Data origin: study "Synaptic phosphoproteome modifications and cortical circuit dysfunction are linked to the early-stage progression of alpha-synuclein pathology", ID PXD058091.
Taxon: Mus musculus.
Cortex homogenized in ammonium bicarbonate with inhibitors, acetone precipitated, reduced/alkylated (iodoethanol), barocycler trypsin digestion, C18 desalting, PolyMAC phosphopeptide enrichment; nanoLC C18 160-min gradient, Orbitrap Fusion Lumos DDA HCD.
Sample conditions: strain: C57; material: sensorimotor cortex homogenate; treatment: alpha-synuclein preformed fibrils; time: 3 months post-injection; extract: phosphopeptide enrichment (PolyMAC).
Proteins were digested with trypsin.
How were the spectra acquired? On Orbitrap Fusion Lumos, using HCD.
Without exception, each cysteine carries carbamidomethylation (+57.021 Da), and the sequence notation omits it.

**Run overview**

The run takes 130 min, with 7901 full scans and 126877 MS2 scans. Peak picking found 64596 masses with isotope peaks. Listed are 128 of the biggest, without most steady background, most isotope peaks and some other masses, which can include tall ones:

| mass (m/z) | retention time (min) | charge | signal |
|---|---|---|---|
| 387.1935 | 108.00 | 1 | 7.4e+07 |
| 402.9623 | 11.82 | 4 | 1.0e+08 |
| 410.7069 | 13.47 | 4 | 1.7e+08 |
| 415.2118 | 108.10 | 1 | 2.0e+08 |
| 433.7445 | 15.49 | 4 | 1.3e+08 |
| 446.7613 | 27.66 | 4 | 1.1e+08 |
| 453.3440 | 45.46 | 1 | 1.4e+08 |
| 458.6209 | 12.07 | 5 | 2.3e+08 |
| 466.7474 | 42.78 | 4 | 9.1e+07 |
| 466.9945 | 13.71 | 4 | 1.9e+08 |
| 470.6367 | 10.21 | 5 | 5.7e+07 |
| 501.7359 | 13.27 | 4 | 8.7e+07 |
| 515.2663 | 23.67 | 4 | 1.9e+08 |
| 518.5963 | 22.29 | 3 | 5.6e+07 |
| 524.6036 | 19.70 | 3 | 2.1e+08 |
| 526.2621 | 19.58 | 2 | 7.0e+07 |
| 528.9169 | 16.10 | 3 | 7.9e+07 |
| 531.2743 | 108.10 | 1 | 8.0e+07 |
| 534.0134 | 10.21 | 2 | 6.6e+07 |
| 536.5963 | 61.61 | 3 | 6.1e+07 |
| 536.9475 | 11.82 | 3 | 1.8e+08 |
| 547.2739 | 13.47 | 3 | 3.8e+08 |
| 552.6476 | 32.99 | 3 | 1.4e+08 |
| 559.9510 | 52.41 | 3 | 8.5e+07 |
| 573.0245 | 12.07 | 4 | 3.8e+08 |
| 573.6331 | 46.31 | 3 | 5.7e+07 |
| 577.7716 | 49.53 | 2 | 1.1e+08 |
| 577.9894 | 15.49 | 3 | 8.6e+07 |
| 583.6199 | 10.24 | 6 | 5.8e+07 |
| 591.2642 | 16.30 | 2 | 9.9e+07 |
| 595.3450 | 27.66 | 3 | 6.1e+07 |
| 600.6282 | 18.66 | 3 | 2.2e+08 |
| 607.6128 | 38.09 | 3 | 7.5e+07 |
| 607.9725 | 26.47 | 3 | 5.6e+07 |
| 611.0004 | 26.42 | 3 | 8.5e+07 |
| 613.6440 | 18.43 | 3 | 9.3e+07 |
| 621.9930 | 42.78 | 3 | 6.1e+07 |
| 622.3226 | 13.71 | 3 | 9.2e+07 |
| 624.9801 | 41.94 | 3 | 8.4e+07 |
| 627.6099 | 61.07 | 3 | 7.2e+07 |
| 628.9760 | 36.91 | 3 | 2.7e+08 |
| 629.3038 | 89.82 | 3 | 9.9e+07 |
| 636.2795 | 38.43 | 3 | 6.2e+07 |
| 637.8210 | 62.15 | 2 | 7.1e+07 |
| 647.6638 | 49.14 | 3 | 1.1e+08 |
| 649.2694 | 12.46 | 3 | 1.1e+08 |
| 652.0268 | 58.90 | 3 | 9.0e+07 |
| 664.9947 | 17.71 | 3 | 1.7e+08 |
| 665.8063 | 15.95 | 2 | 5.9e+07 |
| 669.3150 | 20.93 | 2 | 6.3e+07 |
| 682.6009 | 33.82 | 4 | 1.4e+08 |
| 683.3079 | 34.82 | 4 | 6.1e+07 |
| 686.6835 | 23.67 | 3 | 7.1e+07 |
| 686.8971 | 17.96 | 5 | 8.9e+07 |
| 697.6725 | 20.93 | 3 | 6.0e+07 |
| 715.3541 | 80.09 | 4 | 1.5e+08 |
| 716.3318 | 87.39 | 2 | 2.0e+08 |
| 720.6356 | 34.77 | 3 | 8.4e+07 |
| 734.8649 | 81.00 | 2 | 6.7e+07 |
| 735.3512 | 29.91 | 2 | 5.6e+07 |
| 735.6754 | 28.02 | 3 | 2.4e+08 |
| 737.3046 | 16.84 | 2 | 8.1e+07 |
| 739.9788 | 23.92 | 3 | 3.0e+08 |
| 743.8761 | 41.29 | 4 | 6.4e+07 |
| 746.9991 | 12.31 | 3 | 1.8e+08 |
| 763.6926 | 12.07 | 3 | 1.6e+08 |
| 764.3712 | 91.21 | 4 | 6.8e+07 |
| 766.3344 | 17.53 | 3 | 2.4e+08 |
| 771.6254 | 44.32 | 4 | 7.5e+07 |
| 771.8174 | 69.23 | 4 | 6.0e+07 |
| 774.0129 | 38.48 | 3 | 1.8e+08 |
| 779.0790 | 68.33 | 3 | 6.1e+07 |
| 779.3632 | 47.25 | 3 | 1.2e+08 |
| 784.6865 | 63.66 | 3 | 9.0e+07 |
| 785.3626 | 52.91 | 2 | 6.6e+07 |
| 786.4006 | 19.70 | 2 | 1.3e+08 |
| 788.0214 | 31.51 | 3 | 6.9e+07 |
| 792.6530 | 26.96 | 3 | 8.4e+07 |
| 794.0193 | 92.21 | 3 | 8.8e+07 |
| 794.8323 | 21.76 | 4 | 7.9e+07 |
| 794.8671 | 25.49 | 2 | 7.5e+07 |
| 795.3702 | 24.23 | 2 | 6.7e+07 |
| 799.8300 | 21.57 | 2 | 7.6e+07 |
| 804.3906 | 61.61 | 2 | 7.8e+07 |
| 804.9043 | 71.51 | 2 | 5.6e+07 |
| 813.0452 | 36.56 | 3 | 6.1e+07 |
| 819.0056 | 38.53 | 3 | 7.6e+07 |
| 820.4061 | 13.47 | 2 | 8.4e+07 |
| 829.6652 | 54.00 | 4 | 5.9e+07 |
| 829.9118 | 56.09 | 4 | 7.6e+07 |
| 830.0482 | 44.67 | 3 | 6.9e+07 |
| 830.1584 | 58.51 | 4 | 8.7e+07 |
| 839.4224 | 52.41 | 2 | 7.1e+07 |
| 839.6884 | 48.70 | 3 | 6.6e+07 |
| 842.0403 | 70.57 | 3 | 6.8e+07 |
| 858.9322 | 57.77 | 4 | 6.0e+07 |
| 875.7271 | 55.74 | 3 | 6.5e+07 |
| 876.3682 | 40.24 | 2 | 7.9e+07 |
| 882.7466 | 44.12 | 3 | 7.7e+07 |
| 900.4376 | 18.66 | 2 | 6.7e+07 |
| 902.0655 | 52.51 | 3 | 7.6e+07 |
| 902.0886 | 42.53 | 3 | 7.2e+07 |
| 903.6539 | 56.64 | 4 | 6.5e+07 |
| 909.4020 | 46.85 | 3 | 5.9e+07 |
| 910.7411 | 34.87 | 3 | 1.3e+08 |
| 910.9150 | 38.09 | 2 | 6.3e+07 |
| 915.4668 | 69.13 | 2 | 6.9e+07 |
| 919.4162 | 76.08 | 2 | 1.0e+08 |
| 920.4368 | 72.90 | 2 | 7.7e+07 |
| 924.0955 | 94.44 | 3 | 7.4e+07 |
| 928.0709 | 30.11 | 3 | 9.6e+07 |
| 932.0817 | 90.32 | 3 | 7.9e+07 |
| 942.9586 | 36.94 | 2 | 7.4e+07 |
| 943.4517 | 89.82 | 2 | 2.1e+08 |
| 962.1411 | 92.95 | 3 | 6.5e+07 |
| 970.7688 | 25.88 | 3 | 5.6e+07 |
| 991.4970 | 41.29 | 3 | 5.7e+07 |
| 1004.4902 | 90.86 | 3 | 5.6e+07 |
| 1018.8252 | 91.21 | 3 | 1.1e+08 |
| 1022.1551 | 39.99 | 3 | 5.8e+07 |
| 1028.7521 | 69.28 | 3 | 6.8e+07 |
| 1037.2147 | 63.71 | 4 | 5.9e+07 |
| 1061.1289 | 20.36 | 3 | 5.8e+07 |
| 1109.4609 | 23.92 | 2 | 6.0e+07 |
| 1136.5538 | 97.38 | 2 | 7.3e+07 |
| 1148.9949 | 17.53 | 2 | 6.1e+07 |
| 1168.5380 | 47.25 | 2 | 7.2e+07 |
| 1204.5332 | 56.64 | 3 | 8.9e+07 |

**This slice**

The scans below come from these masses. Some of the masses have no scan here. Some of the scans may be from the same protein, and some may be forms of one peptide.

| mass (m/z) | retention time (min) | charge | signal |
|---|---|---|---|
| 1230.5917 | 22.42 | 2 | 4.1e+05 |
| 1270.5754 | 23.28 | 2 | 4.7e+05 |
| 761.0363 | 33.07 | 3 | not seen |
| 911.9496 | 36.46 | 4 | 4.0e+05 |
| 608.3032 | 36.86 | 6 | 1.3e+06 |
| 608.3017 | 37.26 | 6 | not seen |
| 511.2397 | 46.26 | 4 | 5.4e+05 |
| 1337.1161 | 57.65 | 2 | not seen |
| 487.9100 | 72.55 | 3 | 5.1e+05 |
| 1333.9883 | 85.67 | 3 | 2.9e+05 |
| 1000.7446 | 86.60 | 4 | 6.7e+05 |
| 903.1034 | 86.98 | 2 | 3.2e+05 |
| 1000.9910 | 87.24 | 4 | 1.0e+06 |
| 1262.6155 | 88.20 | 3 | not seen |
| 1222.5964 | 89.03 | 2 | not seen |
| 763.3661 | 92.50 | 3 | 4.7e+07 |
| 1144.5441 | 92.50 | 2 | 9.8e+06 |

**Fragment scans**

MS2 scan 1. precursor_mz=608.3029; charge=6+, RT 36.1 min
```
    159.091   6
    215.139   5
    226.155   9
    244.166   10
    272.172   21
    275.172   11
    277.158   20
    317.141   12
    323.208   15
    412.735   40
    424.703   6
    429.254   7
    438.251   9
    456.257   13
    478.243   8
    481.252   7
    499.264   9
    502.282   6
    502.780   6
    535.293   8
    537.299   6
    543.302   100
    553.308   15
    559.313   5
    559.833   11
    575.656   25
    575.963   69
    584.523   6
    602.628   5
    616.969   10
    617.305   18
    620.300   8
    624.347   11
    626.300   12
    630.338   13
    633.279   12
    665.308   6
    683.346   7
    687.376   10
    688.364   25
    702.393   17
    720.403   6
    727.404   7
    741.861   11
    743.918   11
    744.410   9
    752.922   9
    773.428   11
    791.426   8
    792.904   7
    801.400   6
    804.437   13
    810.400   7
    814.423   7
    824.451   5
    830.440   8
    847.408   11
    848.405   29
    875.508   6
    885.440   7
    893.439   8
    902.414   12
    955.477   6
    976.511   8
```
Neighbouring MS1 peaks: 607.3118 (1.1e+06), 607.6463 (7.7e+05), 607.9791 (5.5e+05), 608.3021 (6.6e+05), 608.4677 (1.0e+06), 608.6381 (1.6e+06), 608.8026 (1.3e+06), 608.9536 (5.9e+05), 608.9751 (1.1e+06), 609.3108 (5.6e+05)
Fragment ions:
m/z 272.172: y2
m/z 456.257: y4
m/z 553.308: y5
m/z 277.158: y5 2+
m/z 875.508: y8
m/z 752.922: y15 2+
m/z 502.282: y15 3+
m/z 499.264: b5
m/z 683.346: b7
m/z 885.440: b9
m/z 535.293: y5-H2O
m/z 429.254: y8-H2O 2+
m/z 743.918: y15-H2O 2+
m/z 744.410: y15-NH3 2+
m/z 481.252: b5-H2O
m/z 801.400: b15-H3PO4 2+
m/z 323.208: int. PPK
m/z 159.091: imm W
Hits:
1. ARPSSPSTTWHRPAS[Phospho]PCPSPGPGHALPPKPPSPR (confidence 40%)
2. ARPSSPSTTWHRPASPCPS[Phospho]PGPGHALPPKPPSPR (confidence 30%)
3. ARPSSPSTTWHRPASPCPSPGPGHALPPKPPS[Phospho]PR (confidence 15%)

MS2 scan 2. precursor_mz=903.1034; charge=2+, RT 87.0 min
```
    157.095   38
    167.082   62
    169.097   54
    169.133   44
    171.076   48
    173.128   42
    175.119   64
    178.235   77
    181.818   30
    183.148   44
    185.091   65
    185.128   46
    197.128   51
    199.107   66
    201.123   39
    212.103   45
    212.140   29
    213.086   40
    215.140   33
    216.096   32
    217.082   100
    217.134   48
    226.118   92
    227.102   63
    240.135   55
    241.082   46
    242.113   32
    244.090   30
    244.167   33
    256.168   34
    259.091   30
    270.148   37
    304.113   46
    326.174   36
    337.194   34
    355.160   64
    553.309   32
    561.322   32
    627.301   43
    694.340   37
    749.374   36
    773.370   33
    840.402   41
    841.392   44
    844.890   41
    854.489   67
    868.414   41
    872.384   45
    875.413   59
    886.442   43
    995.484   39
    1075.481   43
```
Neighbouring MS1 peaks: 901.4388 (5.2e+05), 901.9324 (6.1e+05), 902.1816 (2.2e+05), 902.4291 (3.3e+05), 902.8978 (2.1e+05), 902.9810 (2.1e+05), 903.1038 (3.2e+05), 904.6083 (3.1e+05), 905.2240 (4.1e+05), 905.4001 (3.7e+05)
Fragment ions: none
Hits: no reliable match

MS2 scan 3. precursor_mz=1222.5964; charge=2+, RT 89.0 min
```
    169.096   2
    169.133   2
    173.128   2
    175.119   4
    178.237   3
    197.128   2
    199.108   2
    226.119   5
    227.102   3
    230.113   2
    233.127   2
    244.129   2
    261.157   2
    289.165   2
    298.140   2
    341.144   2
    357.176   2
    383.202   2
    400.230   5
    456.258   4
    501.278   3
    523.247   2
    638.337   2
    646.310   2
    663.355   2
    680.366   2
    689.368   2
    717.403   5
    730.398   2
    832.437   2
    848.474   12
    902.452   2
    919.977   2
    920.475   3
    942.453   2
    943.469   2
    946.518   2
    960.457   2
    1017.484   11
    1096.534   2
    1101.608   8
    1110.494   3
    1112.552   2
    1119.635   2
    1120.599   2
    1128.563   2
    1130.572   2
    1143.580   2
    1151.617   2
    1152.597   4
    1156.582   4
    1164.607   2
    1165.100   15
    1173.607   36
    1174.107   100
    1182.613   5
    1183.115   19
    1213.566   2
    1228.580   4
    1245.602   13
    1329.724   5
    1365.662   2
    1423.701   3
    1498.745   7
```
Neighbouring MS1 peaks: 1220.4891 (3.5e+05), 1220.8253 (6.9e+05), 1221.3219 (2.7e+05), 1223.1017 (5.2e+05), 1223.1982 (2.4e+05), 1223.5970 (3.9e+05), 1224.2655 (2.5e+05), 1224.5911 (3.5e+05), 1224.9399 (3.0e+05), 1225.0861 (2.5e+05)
Fragment ions:
m/z 175.119: y1
m/z 400.230: y3
m/z 501.278: y4
m/z 638.337: y5
m/z 848.474: y7
m/z 1128.563: y9
m/z 456.258: b4
m/z 902.452: b8
m/z 1017.484: b9
m/z 1130.572: b10
m/z 1245.602: b11
m/z 383.202: y3-NH3
m/z 1101.608: y10-H3PO4
m/z 1329.724: y12-H3PO4
m/z 1112.552: b10-H2O
m/z 1228.580: b11-NH3
m/z 1498.745: b14-H3PO4
m/z 1173.607: parent-H3PO4 2+
Hits:
1. RGIEFPMADLDALS[Phospho]PIHTPQR (confidence 99%)

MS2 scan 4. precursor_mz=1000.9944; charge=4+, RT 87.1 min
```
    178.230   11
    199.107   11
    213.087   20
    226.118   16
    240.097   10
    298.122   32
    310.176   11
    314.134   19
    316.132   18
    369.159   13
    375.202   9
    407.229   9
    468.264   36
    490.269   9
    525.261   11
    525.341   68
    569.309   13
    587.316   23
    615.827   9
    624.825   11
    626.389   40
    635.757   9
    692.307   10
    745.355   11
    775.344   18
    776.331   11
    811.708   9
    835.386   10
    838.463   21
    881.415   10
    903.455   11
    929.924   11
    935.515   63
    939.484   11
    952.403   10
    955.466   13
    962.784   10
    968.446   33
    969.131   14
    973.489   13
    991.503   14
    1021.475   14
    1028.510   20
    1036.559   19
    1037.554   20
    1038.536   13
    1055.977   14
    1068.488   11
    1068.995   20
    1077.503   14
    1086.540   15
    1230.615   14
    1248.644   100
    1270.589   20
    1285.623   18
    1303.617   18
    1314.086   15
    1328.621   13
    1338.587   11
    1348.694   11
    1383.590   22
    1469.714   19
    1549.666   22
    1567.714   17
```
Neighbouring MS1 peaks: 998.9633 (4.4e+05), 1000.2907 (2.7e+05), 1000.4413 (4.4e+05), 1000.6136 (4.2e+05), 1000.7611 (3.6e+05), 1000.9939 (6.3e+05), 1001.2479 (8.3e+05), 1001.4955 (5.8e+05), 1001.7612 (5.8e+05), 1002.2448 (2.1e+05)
Fragment ions:
m/z 525.341: y5
m/z 626.389: y6
m/z 838.463: y8
m/z 935.515: y9
m/z 468.264: y9 2+
m/z 1036.559: y10
m/z 1248.644: y12
m/z 624.825: y12 2+
m/z 1383.590: b12
m/z 692.307: b12 2+
m/z 929.924: b17 2+
m/z 1077.503: b20 2+
m/z 1270.589: b24 2+
m/z 1230.615: y12-H2O
m/z 615.827: y12-H2O 2+
m/z 1285.623: b12-H3PO4
m/z 1469.714: b14-H3PO4
m/z 1549.666: b14-H2O
m/z 775.344: b14-H2O 2+
m/z 1028.510: b20-H3PO4 2+
m/z 1068.488: b20-H2O 2+
m/z 1068.995: b20-NH3 2+
m/z 199.107: int. PT
m/z 213.087: int. DP
m/z 226.118: int. PQ
m/z 298.122: int. PMS-H2O
m/z 314.134: int. PDT
m/z 316.132: int. PMS
m/z 490.269: int. PPPPT
m/z 587.316: int. PPPPPT
m/z 1037.554: y10 13C
Hits:
1. IPQEPRPS[Phospho]PEGDPSPPPPPTPMSALVPDTPPDTPPALK picked at isotope +1 (confidence 90%)

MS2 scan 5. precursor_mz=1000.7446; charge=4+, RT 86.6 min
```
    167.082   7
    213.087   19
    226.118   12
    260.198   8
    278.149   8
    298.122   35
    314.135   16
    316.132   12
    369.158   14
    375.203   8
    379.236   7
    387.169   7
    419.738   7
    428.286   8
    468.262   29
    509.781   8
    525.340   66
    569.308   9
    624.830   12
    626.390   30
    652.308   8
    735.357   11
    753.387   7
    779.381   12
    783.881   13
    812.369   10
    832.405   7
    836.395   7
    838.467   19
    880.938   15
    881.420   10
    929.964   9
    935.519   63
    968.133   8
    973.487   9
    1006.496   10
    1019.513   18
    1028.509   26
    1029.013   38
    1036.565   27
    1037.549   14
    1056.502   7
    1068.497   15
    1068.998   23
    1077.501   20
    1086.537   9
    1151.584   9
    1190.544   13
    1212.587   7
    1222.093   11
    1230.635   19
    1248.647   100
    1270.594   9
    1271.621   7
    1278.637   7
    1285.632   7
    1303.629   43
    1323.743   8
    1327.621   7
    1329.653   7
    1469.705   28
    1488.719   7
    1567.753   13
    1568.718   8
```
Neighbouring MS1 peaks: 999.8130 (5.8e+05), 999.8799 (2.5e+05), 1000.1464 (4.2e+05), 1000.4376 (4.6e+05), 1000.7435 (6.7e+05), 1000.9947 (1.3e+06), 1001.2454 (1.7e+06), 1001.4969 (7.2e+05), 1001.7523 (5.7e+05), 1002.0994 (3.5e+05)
Fragment ions:
m/z 260.198: y2
m/z 428.286: y4
m/z 525.340: y5
m/z 626.390: y6
m/z 838.467: y8
m/z 419.738: y8 2+
m/z 935.519: y9
m/z 468.262: y9 2+
m/z 1036.565: y10
m/z 1151.584: y11
m/z 1248.647: y12
m/z 624.830: y12 2+
m/z 1303.629: b12
m/z 652.308: b12 2+
m/z 1077.501: b20 2+
m/z 1270.594: b24 2+
m/z 509.781: y10-H2O 2+
m/z 1230.635: y12-H2O
m/z 1285.632: b12-H2O
m/z 1469.705: b14-H3PO4
m/z 735.357: b14-H3PO4 2+
m/z 783.881: b15-H3PO4 2+
m/z 832.405: b16-H3PO4 2+
m/z 880.938: b17-H3PO4 2+
m/z 1028.509: b20-H3PO4 2+
m/z 1068.497: b20-H2O 2+
m/z 1068.998: b20-NH3 2+
m/z 213.087: int. DP
m/z 226.118: int. PQ
m/z 298.122: int. PMS-H2O
m/z 314.135: int. SPE
m/z 316.132: int. PMS
m/z 379.236: int. PPAL
m/z 387.169: int. PMSA
m/z 1029.013: b20-H3PO4 2+ 13C
Hits:
1. IPQEPRPSPEGDPS[Phospho]PPPPPTPMSALVPDTPPDTPPALK (confidence 85%)
2. IPQEPRPS[Phospho]PEGDPSPPPPPTPMSALVPDTPPDTPPALK (confidence 5%)

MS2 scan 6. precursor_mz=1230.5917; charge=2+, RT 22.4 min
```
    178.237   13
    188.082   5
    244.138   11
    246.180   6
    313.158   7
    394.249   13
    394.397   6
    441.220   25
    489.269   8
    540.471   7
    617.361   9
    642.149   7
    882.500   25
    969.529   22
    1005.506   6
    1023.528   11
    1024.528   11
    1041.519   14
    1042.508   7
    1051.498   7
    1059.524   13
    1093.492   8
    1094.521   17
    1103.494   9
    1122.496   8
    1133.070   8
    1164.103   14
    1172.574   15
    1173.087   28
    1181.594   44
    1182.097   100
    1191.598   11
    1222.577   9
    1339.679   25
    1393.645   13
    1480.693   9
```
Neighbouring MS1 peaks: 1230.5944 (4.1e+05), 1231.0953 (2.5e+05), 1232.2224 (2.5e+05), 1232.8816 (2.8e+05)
Fragment ions:
m/z 246.180: y2
m/z 489.269: y4
m/z 617.361: y5
m/z 882.500: y8
m/z 969.529: y9
m/z 1339.679: y13
m/z 244.138: b2
m/z 313.158: b3-H3PO4
m/z 441.220: b4-H3PO4
m/z 1023.528: b10-H3PO4
m/z 1103.494: b10-H2O
m/z 1191.598: b12-H3PO4
m/z 1393.645: b14-H3PO4
m/z 1480.693: b15-H3PO4
m/z 1181.594: parent-H3PO4 2+
m/z 1024.528: b10-H3PO4 13C
m/z 1182.097: parent-H3PO4 2+ 13C
Hits:
1. RSS[Phospho]QPSPTTVPASDSPPAKQDVK (confidence 65%)
2. RS[Phospho]SQPSPTTVPASDSPPAKQDVK (confidence 15%)
3. RSSQPS[Phospho]PTTVPASDSPPAKQDVK (confidence 5%)

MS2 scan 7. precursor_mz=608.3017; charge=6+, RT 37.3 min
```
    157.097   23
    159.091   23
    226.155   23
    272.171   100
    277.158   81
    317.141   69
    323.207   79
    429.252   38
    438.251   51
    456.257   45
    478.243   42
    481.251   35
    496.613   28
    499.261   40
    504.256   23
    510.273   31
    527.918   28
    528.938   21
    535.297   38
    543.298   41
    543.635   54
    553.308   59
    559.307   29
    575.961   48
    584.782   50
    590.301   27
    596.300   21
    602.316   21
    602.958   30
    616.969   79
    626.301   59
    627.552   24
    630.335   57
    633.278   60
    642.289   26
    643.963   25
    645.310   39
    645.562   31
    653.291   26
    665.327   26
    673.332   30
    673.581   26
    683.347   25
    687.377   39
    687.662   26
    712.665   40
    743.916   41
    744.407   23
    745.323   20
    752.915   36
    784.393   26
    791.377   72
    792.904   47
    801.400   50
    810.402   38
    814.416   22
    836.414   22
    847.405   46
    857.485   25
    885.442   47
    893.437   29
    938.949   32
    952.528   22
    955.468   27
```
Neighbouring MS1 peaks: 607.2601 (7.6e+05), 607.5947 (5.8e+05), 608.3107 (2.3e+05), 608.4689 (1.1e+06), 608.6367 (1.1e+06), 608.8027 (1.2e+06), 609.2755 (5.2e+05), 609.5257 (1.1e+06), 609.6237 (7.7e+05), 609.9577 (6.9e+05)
Fragment ions:
m/z 272.171: y2
m/z 633.278: y5
m/z 317.141: y5 2+
m/z 955.468: y8
m/z 478.243: y8 2+
m/z 792.904: y15 2+
m/z 528.938: y15 3+
m/z 836.414: y16 2+
m/z 590.301: y17 3+
m/z 499.261: b5
m/z 683.347: b7
m/z 784.393: b8
m/z 885.442: b9
m/z 810.402: b15 2+
m/z 938.949: b17 2+
m/z 626.301: b17 3+
m/z 687.662: b19 3+
m/z 535.297: y5-H3PO4
m/z 429.252: y8-H3PO4 2+
m/z 743.916: y15-H3PO4 2+
m/z 481.251: b5-H2O
m/z 801.400: b15-H2O 2+
m/z 226.155: int. PK
m/z 323.207: int. PPK
m/z 159.091: imm W
Hits:
1. ARPSSPSTTWHRPASPCPSPGPGHALPPKPPS[Phospho]PR (confidence 90%)

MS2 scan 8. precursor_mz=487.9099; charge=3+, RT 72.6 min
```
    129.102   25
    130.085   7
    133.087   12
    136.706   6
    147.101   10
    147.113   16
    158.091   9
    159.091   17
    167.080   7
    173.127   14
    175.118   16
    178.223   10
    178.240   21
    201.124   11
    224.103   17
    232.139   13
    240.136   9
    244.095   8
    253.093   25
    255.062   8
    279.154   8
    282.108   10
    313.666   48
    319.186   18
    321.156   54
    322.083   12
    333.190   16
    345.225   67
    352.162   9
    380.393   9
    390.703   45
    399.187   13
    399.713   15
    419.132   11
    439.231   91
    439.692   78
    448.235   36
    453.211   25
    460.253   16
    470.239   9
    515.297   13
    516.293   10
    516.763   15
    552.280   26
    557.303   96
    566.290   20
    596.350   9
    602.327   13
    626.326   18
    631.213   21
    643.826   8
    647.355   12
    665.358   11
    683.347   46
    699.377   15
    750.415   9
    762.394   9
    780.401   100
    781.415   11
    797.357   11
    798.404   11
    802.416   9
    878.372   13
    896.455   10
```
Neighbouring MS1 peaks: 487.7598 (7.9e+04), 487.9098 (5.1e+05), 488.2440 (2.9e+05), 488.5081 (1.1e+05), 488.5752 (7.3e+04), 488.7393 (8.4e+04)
Fragment ions:
m/z 147.113: y1
m/z 333.190: y2
m/z 797.357: y6
m/z 399.187: y6 2+
m/z 201.124: b2
m/z 566.290: b5
m/z 665.358: b6
m/z 129.102: y1-H2O
m/z 130.085: y1-NH3
m/z 515.297: y4-H3PO4
m/z 602.327: y5-H3PO4
m/z 699.377: y6-H3PO4
m/z 647.355: b6-H2O
m/z 173.127: a2
m/z 159.091: imm W
Hits:
1. LSIHDVPSS[Phospho]LWK (confidence 75%)
2. LSIHDVPS[Phospho]SLWK (confidence 15%)

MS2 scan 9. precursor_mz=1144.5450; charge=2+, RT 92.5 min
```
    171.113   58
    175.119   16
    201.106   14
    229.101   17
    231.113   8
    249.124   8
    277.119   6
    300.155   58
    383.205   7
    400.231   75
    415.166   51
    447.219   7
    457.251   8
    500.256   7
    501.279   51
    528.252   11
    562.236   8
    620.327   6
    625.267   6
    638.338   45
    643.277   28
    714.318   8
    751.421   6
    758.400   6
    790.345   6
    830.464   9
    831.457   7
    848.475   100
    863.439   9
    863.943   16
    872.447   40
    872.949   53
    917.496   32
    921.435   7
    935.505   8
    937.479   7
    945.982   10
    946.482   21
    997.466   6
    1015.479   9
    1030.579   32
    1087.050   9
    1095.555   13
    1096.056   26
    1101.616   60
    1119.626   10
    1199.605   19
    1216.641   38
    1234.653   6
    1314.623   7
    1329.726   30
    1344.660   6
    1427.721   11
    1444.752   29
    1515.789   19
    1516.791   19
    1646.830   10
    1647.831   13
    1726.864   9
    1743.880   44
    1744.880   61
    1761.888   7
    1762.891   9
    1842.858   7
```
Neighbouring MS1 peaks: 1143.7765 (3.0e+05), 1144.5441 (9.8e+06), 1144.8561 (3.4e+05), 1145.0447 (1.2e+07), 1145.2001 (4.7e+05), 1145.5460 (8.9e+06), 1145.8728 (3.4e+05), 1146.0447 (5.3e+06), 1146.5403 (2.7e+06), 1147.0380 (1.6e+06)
Relative to scan 3, this peptide measures about 156.10 Da lighter. Recurring here: scan 3's y1, y3, y4, y5 and y7. Moved by the same mass: scan 3's b4 to 300.155 (b3 here).
Fragment ions:
m/z 175.119: y1
m/z 400.231: y3
m/z 501.279: y4
m/z 638.338: y5
m/z 751.421: y6
m/z 848.475: y7
m/z 1015.479: y8
m/z 1199.605: y10
m/z 1314.623: y11
m/z 921.435: y16 2+
m/z 171.113: b2
m/z 300.155: b3
m/z 383.205: y3-NH3
m/z 620.327: y5-H2O
m/z 830.464: y7-H2O
m/z 917.496: y8-H3PO4
m/z 997.466: y8-H2O
m/z 1030.579: y9-H3PO4
m/z 1101.616: y10-H3PO4
m/z 1216.641: y11-H3PO4
m/z 1329.726: y12-H3PO4
m/z 1444.752: y13-H3PO4
m/z 1515.789: y14-H3PO4
m/z 758.400: y14-H3PO4 2+
m/z 1646.830: y15-H3PO4
m/z 1743.880: y16-H3PO4
m/z 872.447: y16-H3PO4 2+
m/z 945.982: y17-H3PO4 2+
m/z 1095.555: parent-H3PO4 2+
m/z 201.106: int. PM-CO
m/z 229.101: int. PM
m/z 249.124: int. EF-CO
m/z 277.119: int. EF
m/z 415.166: int. PMAD
m/z 528.252: int. PMADL
m/z 643.277: int. PMADLD
m/z 872.949: y16-H3PO4 2+ 13C
m/z 946.482: y17-H3PO4 2+ 13C
m/z 1096.056: parent-H3PO4 2+ 13C
m/z 1516.791: y14-H3PO4 13C
m/z 1647.831: y15-H3PO4 13C
m/z 1744.880: y16-H3PO4 13C
Hits:
1. GIEFPMADLDALS[Phospho]PIHTPQR (confidence 99%)

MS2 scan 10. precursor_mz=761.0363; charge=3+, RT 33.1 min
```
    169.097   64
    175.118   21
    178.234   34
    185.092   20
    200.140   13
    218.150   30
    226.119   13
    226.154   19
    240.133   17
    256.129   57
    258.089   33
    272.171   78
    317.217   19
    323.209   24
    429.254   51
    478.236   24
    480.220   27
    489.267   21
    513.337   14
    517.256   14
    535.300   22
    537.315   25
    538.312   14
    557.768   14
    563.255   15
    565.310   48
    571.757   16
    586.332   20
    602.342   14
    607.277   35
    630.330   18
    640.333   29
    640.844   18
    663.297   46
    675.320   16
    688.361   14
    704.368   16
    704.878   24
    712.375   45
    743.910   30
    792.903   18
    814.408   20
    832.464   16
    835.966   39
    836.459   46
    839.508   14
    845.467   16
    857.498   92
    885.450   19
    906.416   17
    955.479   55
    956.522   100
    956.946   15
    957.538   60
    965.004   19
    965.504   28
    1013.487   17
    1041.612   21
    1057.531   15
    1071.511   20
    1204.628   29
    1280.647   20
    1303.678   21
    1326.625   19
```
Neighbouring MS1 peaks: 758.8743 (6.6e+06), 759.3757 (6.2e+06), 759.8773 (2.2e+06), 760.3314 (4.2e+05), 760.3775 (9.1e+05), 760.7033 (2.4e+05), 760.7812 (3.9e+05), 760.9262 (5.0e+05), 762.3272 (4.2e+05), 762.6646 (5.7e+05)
Relative to scan 7, the neutral mass is about 1363.68 Da lighter. The peaks in common include scan 7's y2, y8, y8 2+ and y15 2+.
Fragment ions:
m/z 175.118: y1
m/z 272.171: y2
m/z 955.479: y8
m/z 478.236: y8 2+
m/z 792.903: y15 2+
m/z 1013.487: y19 2+
m/z 169.097: b2
m/z 256.129: b3
m/z 571.757: b12 2+
m/z 607.277: b13 2+
m/z 1326.625: b14
m/z 535.300: y5-H3PO4
m/z 857.498: y8-H3PO4
m/z 429.254: y8-H3PO4 2+
m/z 1041.612: y10-H3PO4
m/z 743.910: y15-H3PO4 2+
m/z 835.966: y17-H3PO4 2+
m/z 323.209: int. PPK
Hits:
1. PASPCPSPGPGHALPPKPPS[Phospho]PR (confidence 90%)

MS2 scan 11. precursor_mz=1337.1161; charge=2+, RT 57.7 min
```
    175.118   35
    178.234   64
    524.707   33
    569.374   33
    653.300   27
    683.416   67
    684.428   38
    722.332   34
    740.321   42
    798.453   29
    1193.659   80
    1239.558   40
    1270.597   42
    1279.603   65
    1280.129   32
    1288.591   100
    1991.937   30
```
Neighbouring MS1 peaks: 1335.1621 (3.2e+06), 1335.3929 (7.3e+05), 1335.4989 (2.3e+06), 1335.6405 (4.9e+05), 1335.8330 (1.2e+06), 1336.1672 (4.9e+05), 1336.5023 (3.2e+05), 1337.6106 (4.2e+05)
Fragment ions:
m/z 175.118: y1
m/z 569.374: y5
m/z 683.416: y6
m/z 798.453: y7
m/z 1193.659: y11
m/z 653.300: b6
m/z 740.321: b7
Hits:
1. TQAQHSSPGEMASS[Phospho]PQGLDNPALLR picked at isotope +1 (confidence 65%)
2. TQAQHSSPGEMAS[Phospho]SPQGLDNPALLR picked at isotope +1 (confidence 15%)

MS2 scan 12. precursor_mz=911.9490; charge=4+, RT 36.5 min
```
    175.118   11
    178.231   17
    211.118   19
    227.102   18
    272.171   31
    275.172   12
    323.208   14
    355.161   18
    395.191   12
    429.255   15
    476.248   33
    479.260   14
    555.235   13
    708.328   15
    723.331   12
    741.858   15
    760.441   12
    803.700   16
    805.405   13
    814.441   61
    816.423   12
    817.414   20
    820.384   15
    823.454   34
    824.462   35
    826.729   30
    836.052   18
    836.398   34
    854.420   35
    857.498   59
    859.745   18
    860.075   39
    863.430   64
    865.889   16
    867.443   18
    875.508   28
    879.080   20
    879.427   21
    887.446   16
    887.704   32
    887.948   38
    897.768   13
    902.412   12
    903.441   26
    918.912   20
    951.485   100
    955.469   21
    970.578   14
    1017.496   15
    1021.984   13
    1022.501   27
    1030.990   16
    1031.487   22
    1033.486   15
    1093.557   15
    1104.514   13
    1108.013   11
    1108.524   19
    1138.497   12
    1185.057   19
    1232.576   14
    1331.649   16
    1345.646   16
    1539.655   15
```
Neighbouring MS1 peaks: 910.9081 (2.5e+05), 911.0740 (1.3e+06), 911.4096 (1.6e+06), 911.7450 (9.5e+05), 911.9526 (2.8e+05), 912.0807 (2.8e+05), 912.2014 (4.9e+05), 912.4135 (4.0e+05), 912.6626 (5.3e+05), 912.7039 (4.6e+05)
Relative to scan 10, this peptide measures about 1363.68 Da heavier. The peaks in common include that scan's y1, y2 and y8.
Fragment ions:
m/z 175.118: y1
m/z 272.171: y2
m/z 955.469: y8
m/z 1030.990: b19 2+
m/z 1108.013: b21 2+
m/z 1185.057: b23 2+
m/z 836.052: b24 3+
m/z 859.745: b25 3+
m/z 1345.646: b26 2+
m/z 760.441: y7-H3PO4
m/z 857.498: y8-H3PO4
m/z 429.255: y8-H3PO4 2+
m/z 970.578: y9-H3PO4
m/z 1331.649: y25-H3PO4 2+
m/z 211.118: b2-NH3
m/z 867.443: b9-H2O
m/z 1021.984: b19-H2O 2+
m/z 887.446: parent-H3PO4 4+
m/z 323.208: int. PPK
m/z 860.075: b25 3+ 13C
m/z 887.704: parent-H3PO4 4+ 13C
m/z 887.948: parent-H3PO4 4+ 13C2
m/z 1031.487: b19 2+ 13C
m/z 1108.524: b21 2+ 13C
Hits:
1. ARPSSPSTTWHRPASPCPSPGPGHALPPKPPS[Phospho]PR (confidence 90%)

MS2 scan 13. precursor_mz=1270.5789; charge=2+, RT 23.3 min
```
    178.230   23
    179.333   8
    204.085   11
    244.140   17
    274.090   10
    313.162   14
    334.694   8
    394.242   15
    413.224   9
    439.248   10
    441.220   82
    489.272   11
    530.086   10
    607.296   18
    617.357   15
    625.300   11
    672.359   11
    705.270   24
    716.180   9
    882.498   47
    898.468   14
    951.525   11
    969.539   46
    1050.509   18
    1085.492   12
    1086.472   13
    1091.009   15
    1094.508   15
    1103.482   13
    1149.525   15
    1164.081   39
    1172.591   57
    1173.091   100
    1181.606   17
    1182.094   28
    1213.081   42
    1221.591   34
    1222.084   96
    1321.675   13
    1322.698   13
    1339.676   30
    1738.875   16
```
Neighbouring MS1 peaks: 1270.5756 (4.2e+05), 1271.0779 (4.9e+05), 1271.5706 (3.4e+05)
Fragment ions:
m/z 489.272: y4
m/z 617.357: y5
m/z 882.498: y8
m/z 969.539: y9
m/z 1339.676: y13
m/z 244.140: b2
m/z 951.525: y9-H2O
m/z 1321.675: y13-H2O
m/z 313.162: b3-H3PO4
m/z 441.220: b4-H3PO4
m/z 625.300: b6-H3PO4
m/z 705.270: b6-H2O
m/z 1103.482: b10-H3PO4
m/z 1221.591: parent-H3PO4 2+
m/z 394.242: int. PPAK
m/z 1222.084: parent-H3PO4 2+ 13C
Hits:
1. RSS[Phospho]QPSPTT[Phospho]VPASDSPPAKQDVK (confidence 30%)
2. RSS[Phospho]QPS[Phospho]PTTVPASDSPPAKQDVK (confidence 30%)
3. RSS[Phospho]QPSPT[Phospho]TVPASDSPPAKQDVK (confidence 15%)

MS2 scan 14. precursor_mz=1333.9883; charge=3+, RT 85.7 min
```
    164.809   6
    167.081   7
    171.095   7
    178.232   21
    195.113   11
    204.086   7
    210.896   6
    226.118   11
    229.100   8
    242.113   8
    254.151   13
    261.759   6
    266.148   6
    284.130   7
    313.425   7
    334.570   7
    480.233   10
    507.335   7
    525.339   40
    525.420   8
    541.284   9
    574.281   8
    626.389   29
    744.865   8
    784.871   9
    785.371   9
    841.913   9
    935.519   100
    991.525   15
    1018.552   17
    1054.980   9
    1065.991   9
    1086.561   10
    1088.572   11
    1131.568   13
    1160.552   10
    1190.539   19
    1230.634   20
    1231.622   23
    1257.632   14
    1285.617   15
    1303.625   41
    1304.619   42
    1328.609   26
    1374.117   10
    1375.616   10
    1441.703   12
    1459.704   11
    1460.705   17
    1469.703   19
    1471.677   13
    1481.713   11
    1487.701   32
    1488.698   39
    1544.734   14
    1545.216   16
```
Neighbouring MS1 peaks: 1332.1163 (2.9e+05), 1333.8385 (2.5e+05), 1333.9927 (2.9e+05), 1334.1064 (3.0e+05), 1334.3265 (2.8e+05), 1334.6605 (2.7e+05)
Same neutral mass as scan 5, at another charge. A modification may sit on another residue here, which would move the fragments between the two sites. Shared peaks include that scan's b12, y5, y6 and y9.
Fragment ions:
m/z 525.339: y5
m/z 626.389: y6
m/z 935.519: y9
m/z 1328.609: y12
m/z 1131.568: b10
m/z 1303.625: b12
m/z 1487.701: b14
m/z 1018.552: y10-H3PO4
m/z 1230.634: y12-H3PO4
m/z 1285.617: b12-H2O
m/z 1469.703: b14-H2O
m/z 266.148: int. PPA
m/z 1304.619: b12 13C
m/z 1488.698: b14 13C
Hits:
1. IPQEPRPSPEGDPSPPPPPTPMSALVPDT[Phospho]PPDTPPALK (confidence 60%)

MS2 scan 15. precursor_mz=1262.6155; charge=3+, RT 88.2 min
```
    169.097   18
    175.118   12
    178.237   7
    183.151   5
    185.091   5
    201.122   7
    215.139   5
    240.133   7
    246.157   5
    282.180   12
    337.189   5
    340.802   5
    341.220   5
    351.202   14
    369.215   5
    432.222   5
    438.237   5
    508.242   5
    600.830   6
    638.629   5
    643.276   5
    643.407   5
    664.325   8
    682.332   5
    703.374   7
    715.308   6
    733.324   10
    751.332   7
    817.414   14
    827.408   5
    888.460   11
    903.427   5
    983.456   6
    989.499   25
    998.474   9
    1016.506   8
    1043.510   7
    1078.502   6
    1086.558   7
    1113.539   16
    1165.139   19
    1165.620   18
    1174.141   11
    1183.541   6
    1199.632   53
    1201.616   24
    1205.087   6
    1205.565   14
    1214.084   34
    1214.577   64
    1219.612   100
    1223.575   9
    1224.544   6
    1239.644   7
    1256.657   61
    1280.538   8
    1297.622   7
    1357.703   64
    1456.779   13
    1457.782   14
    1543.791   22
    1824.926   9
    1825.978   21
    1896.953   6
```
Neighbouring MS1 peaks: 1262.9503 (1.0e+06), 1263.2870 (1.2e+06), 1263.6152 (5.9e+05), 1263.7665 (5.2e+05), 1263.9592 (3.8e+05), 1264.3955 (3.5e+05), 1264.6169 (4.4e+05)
Fragment ions:
m/z 175.118: y1
m/z 246.157: y2
m/z 703.374: y6
m/z 817.414: y7
m/z 888.460: y8
m/z 989.499: y9
m/z 1199.632: y11
m/z 1256.657: y12
m/z 1357.703: y13
m/z 1456.779: y14
m/z 1543.791: y15
m/z 1239.644: y12-NH3
m/z 185.091: b2-H2O
m/z 751.332: b8-H3PO4
m/z 1113.539: b12-H3PO4
m/z 1280.538: b13-H2O
m/z 240.133: int. APA
m/z 282.180: int. PAL
m/z 369.215: int. PALS
m/z 1457.782: y14 13C
Hits:
1. TTAGTYSS[Phospho]PPPASYSTLQAPALSVTGPITANSEQIAR (confidence 35%)
2. TTAGTYS[Phospho]SPPPASYSTLQAPALSVTGPITANSEQIAR (confidence 15%)
3. TTAGT[Phospho]YSSPPPASYSTLQAPALSVTGPITANSEQIAR (confidence 10%)
4. TT[Phospho]AGTYSSPPPASYSTLQAPALSVTGPITANSEQIAR (confidence 10%)

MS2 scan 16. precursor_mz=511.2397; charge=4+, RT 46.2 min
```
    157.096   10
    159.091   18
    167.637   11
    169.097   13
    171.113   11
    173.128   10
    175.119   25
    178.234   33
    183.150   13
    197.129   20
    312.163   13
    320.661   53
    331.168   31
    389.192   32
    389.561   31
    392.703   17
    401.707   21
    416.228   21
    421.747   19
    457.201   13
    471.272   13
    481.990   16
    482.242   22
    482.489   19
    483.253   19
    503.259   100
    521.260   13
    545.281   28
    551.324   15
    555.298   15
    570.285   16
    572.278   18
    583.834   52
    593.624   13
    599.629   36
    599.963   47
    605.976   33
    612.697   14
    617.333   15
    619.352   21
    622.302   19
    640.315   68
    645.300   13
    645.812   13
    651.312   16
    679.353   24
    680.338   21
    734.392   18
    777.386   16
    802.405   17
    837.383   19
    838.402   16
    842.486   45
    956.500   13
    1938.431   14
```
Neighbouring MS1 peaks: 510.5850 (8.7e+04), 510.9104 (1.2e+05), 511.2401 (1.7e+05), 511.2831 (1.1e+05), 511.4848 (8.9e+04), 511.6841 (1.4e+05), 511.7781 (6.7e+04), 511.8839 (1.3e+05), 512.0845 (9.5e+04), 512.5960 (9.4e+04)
Fragment ions:
m/z 175.119: y1
m/z 416.228: y4
m/z 503.259: y5
m/z 640.315: y6
m/z 320.661: y6 2+
m/z 777.386: y7
m/z 389.192: y7 2+
m/z 545.281: y11 2+
m/z 312.163: y3-NH3
m/z 622.302: y6-H2O
m/z 159.091: imm W
Hits:
1. QQRWS[Phospho]WAGALHHSSPGR picked at isotope +1 (confidence 90%)

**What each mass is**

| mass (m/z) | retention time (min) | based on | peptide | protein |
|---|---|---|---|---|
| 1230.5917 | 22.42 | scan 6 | RSS[Phospho]QPSPTTVPASDSPPAKQDVK (site uncertain) | Map7d1 |
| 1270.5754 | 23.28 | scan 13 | RSS[Phospho]QPSPTT[Phospho]VPASDSPPAKQDVK (only a guess) | Map7d1, if the peptide is right |
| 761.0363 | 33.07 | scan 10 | PASPCPSPGPGHALPPKPPS[Phospho]PR | Map7d1 |
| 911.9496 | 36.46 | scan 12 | ARPSSPSTTWHRPASPCPSPGPGHALPPKPPS[Phospho]PR | Map7d1 |
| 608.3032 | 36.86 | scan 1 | ARPSSPSTTWHRPAS[Phospho]PCPSPGPGHALPPKPPSPR (site uncertain) | Map7d1 |
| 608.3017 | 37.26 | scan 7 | ARPSSPSTTWHRPASPCPSPGPGHALPPKPPS[Phospho]PR | Map7d1 |
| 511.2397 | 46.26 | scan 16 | QQRWS[Phospho]WAGALHHSSPGR picked at isotope +1 | Map7d1 |
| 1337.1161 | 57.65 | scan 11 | TQAQHSSPGEMASS[Phospho]PQGLDNPALLR picked at isotope +1 (site uncertain) | Ddi2 |
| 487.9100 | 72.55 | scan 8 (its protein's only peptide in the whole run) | LSIHDVPSS[Phospho]LWK (site uncertain) | Unc5a (rests on one peptide) |
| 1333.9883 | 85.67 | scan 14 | IPQEPRPSPEGDPSPPPPPTPMSALVPDT[Phospho]PPDTPPALK (uncertain) | Map7d1, if the peptide is right |
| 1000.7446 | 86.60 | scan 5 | IPQEPRPSPEGDPS[Phospho]PPPPPTPMSALVPDTPPDTPPALK (site uncertain) | Map7d1 |
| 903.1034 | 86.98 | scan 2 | unlabelled | - |
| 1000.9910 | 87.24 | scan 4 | IPQEPRPS[Phospho]PEGDPSPPPPPTPMSALVPDTPPDTPPALK picked at isotope +1 | Map7d1 |
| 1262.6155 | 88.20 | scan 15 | TTAGTYSS[Phospho]PPPASYSTLQAPALSVTGPITANSEQIAR (only a guess) | Tom1l2, if the peptide is right |
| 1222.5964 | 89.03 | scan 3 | RGIEFPMADLDALS[Phospho]PIHTPQR | Tom1l2 |
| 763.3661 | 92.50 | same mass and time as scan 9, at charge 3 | GIEFPMADLDALS[Phospho]PIHTPQR | Tom1l2 |
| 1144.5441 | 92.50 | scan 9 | GIEFPMADLDALS[Phospho]PIHTPQR | Tom1l2 |

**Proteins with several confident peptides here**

- Scans 1, 4, 5, 6, 7, 10, 12 and 16: 5 peptides of MAP7 domain-containing protein 1 (Map7d1, A2AJI0). These scans cover residues 21-58, 113-135, 230-246 and 465-498 of its 846 residues. Scans 13 and 14 may belong here too.
- Scans 3 and 9: 2 peptides of TOM1-like protein 2 (Tom1l2, Q5SRX1). These scans cover residues 147-167 of its 507 residues. Scan 15 may belong here too.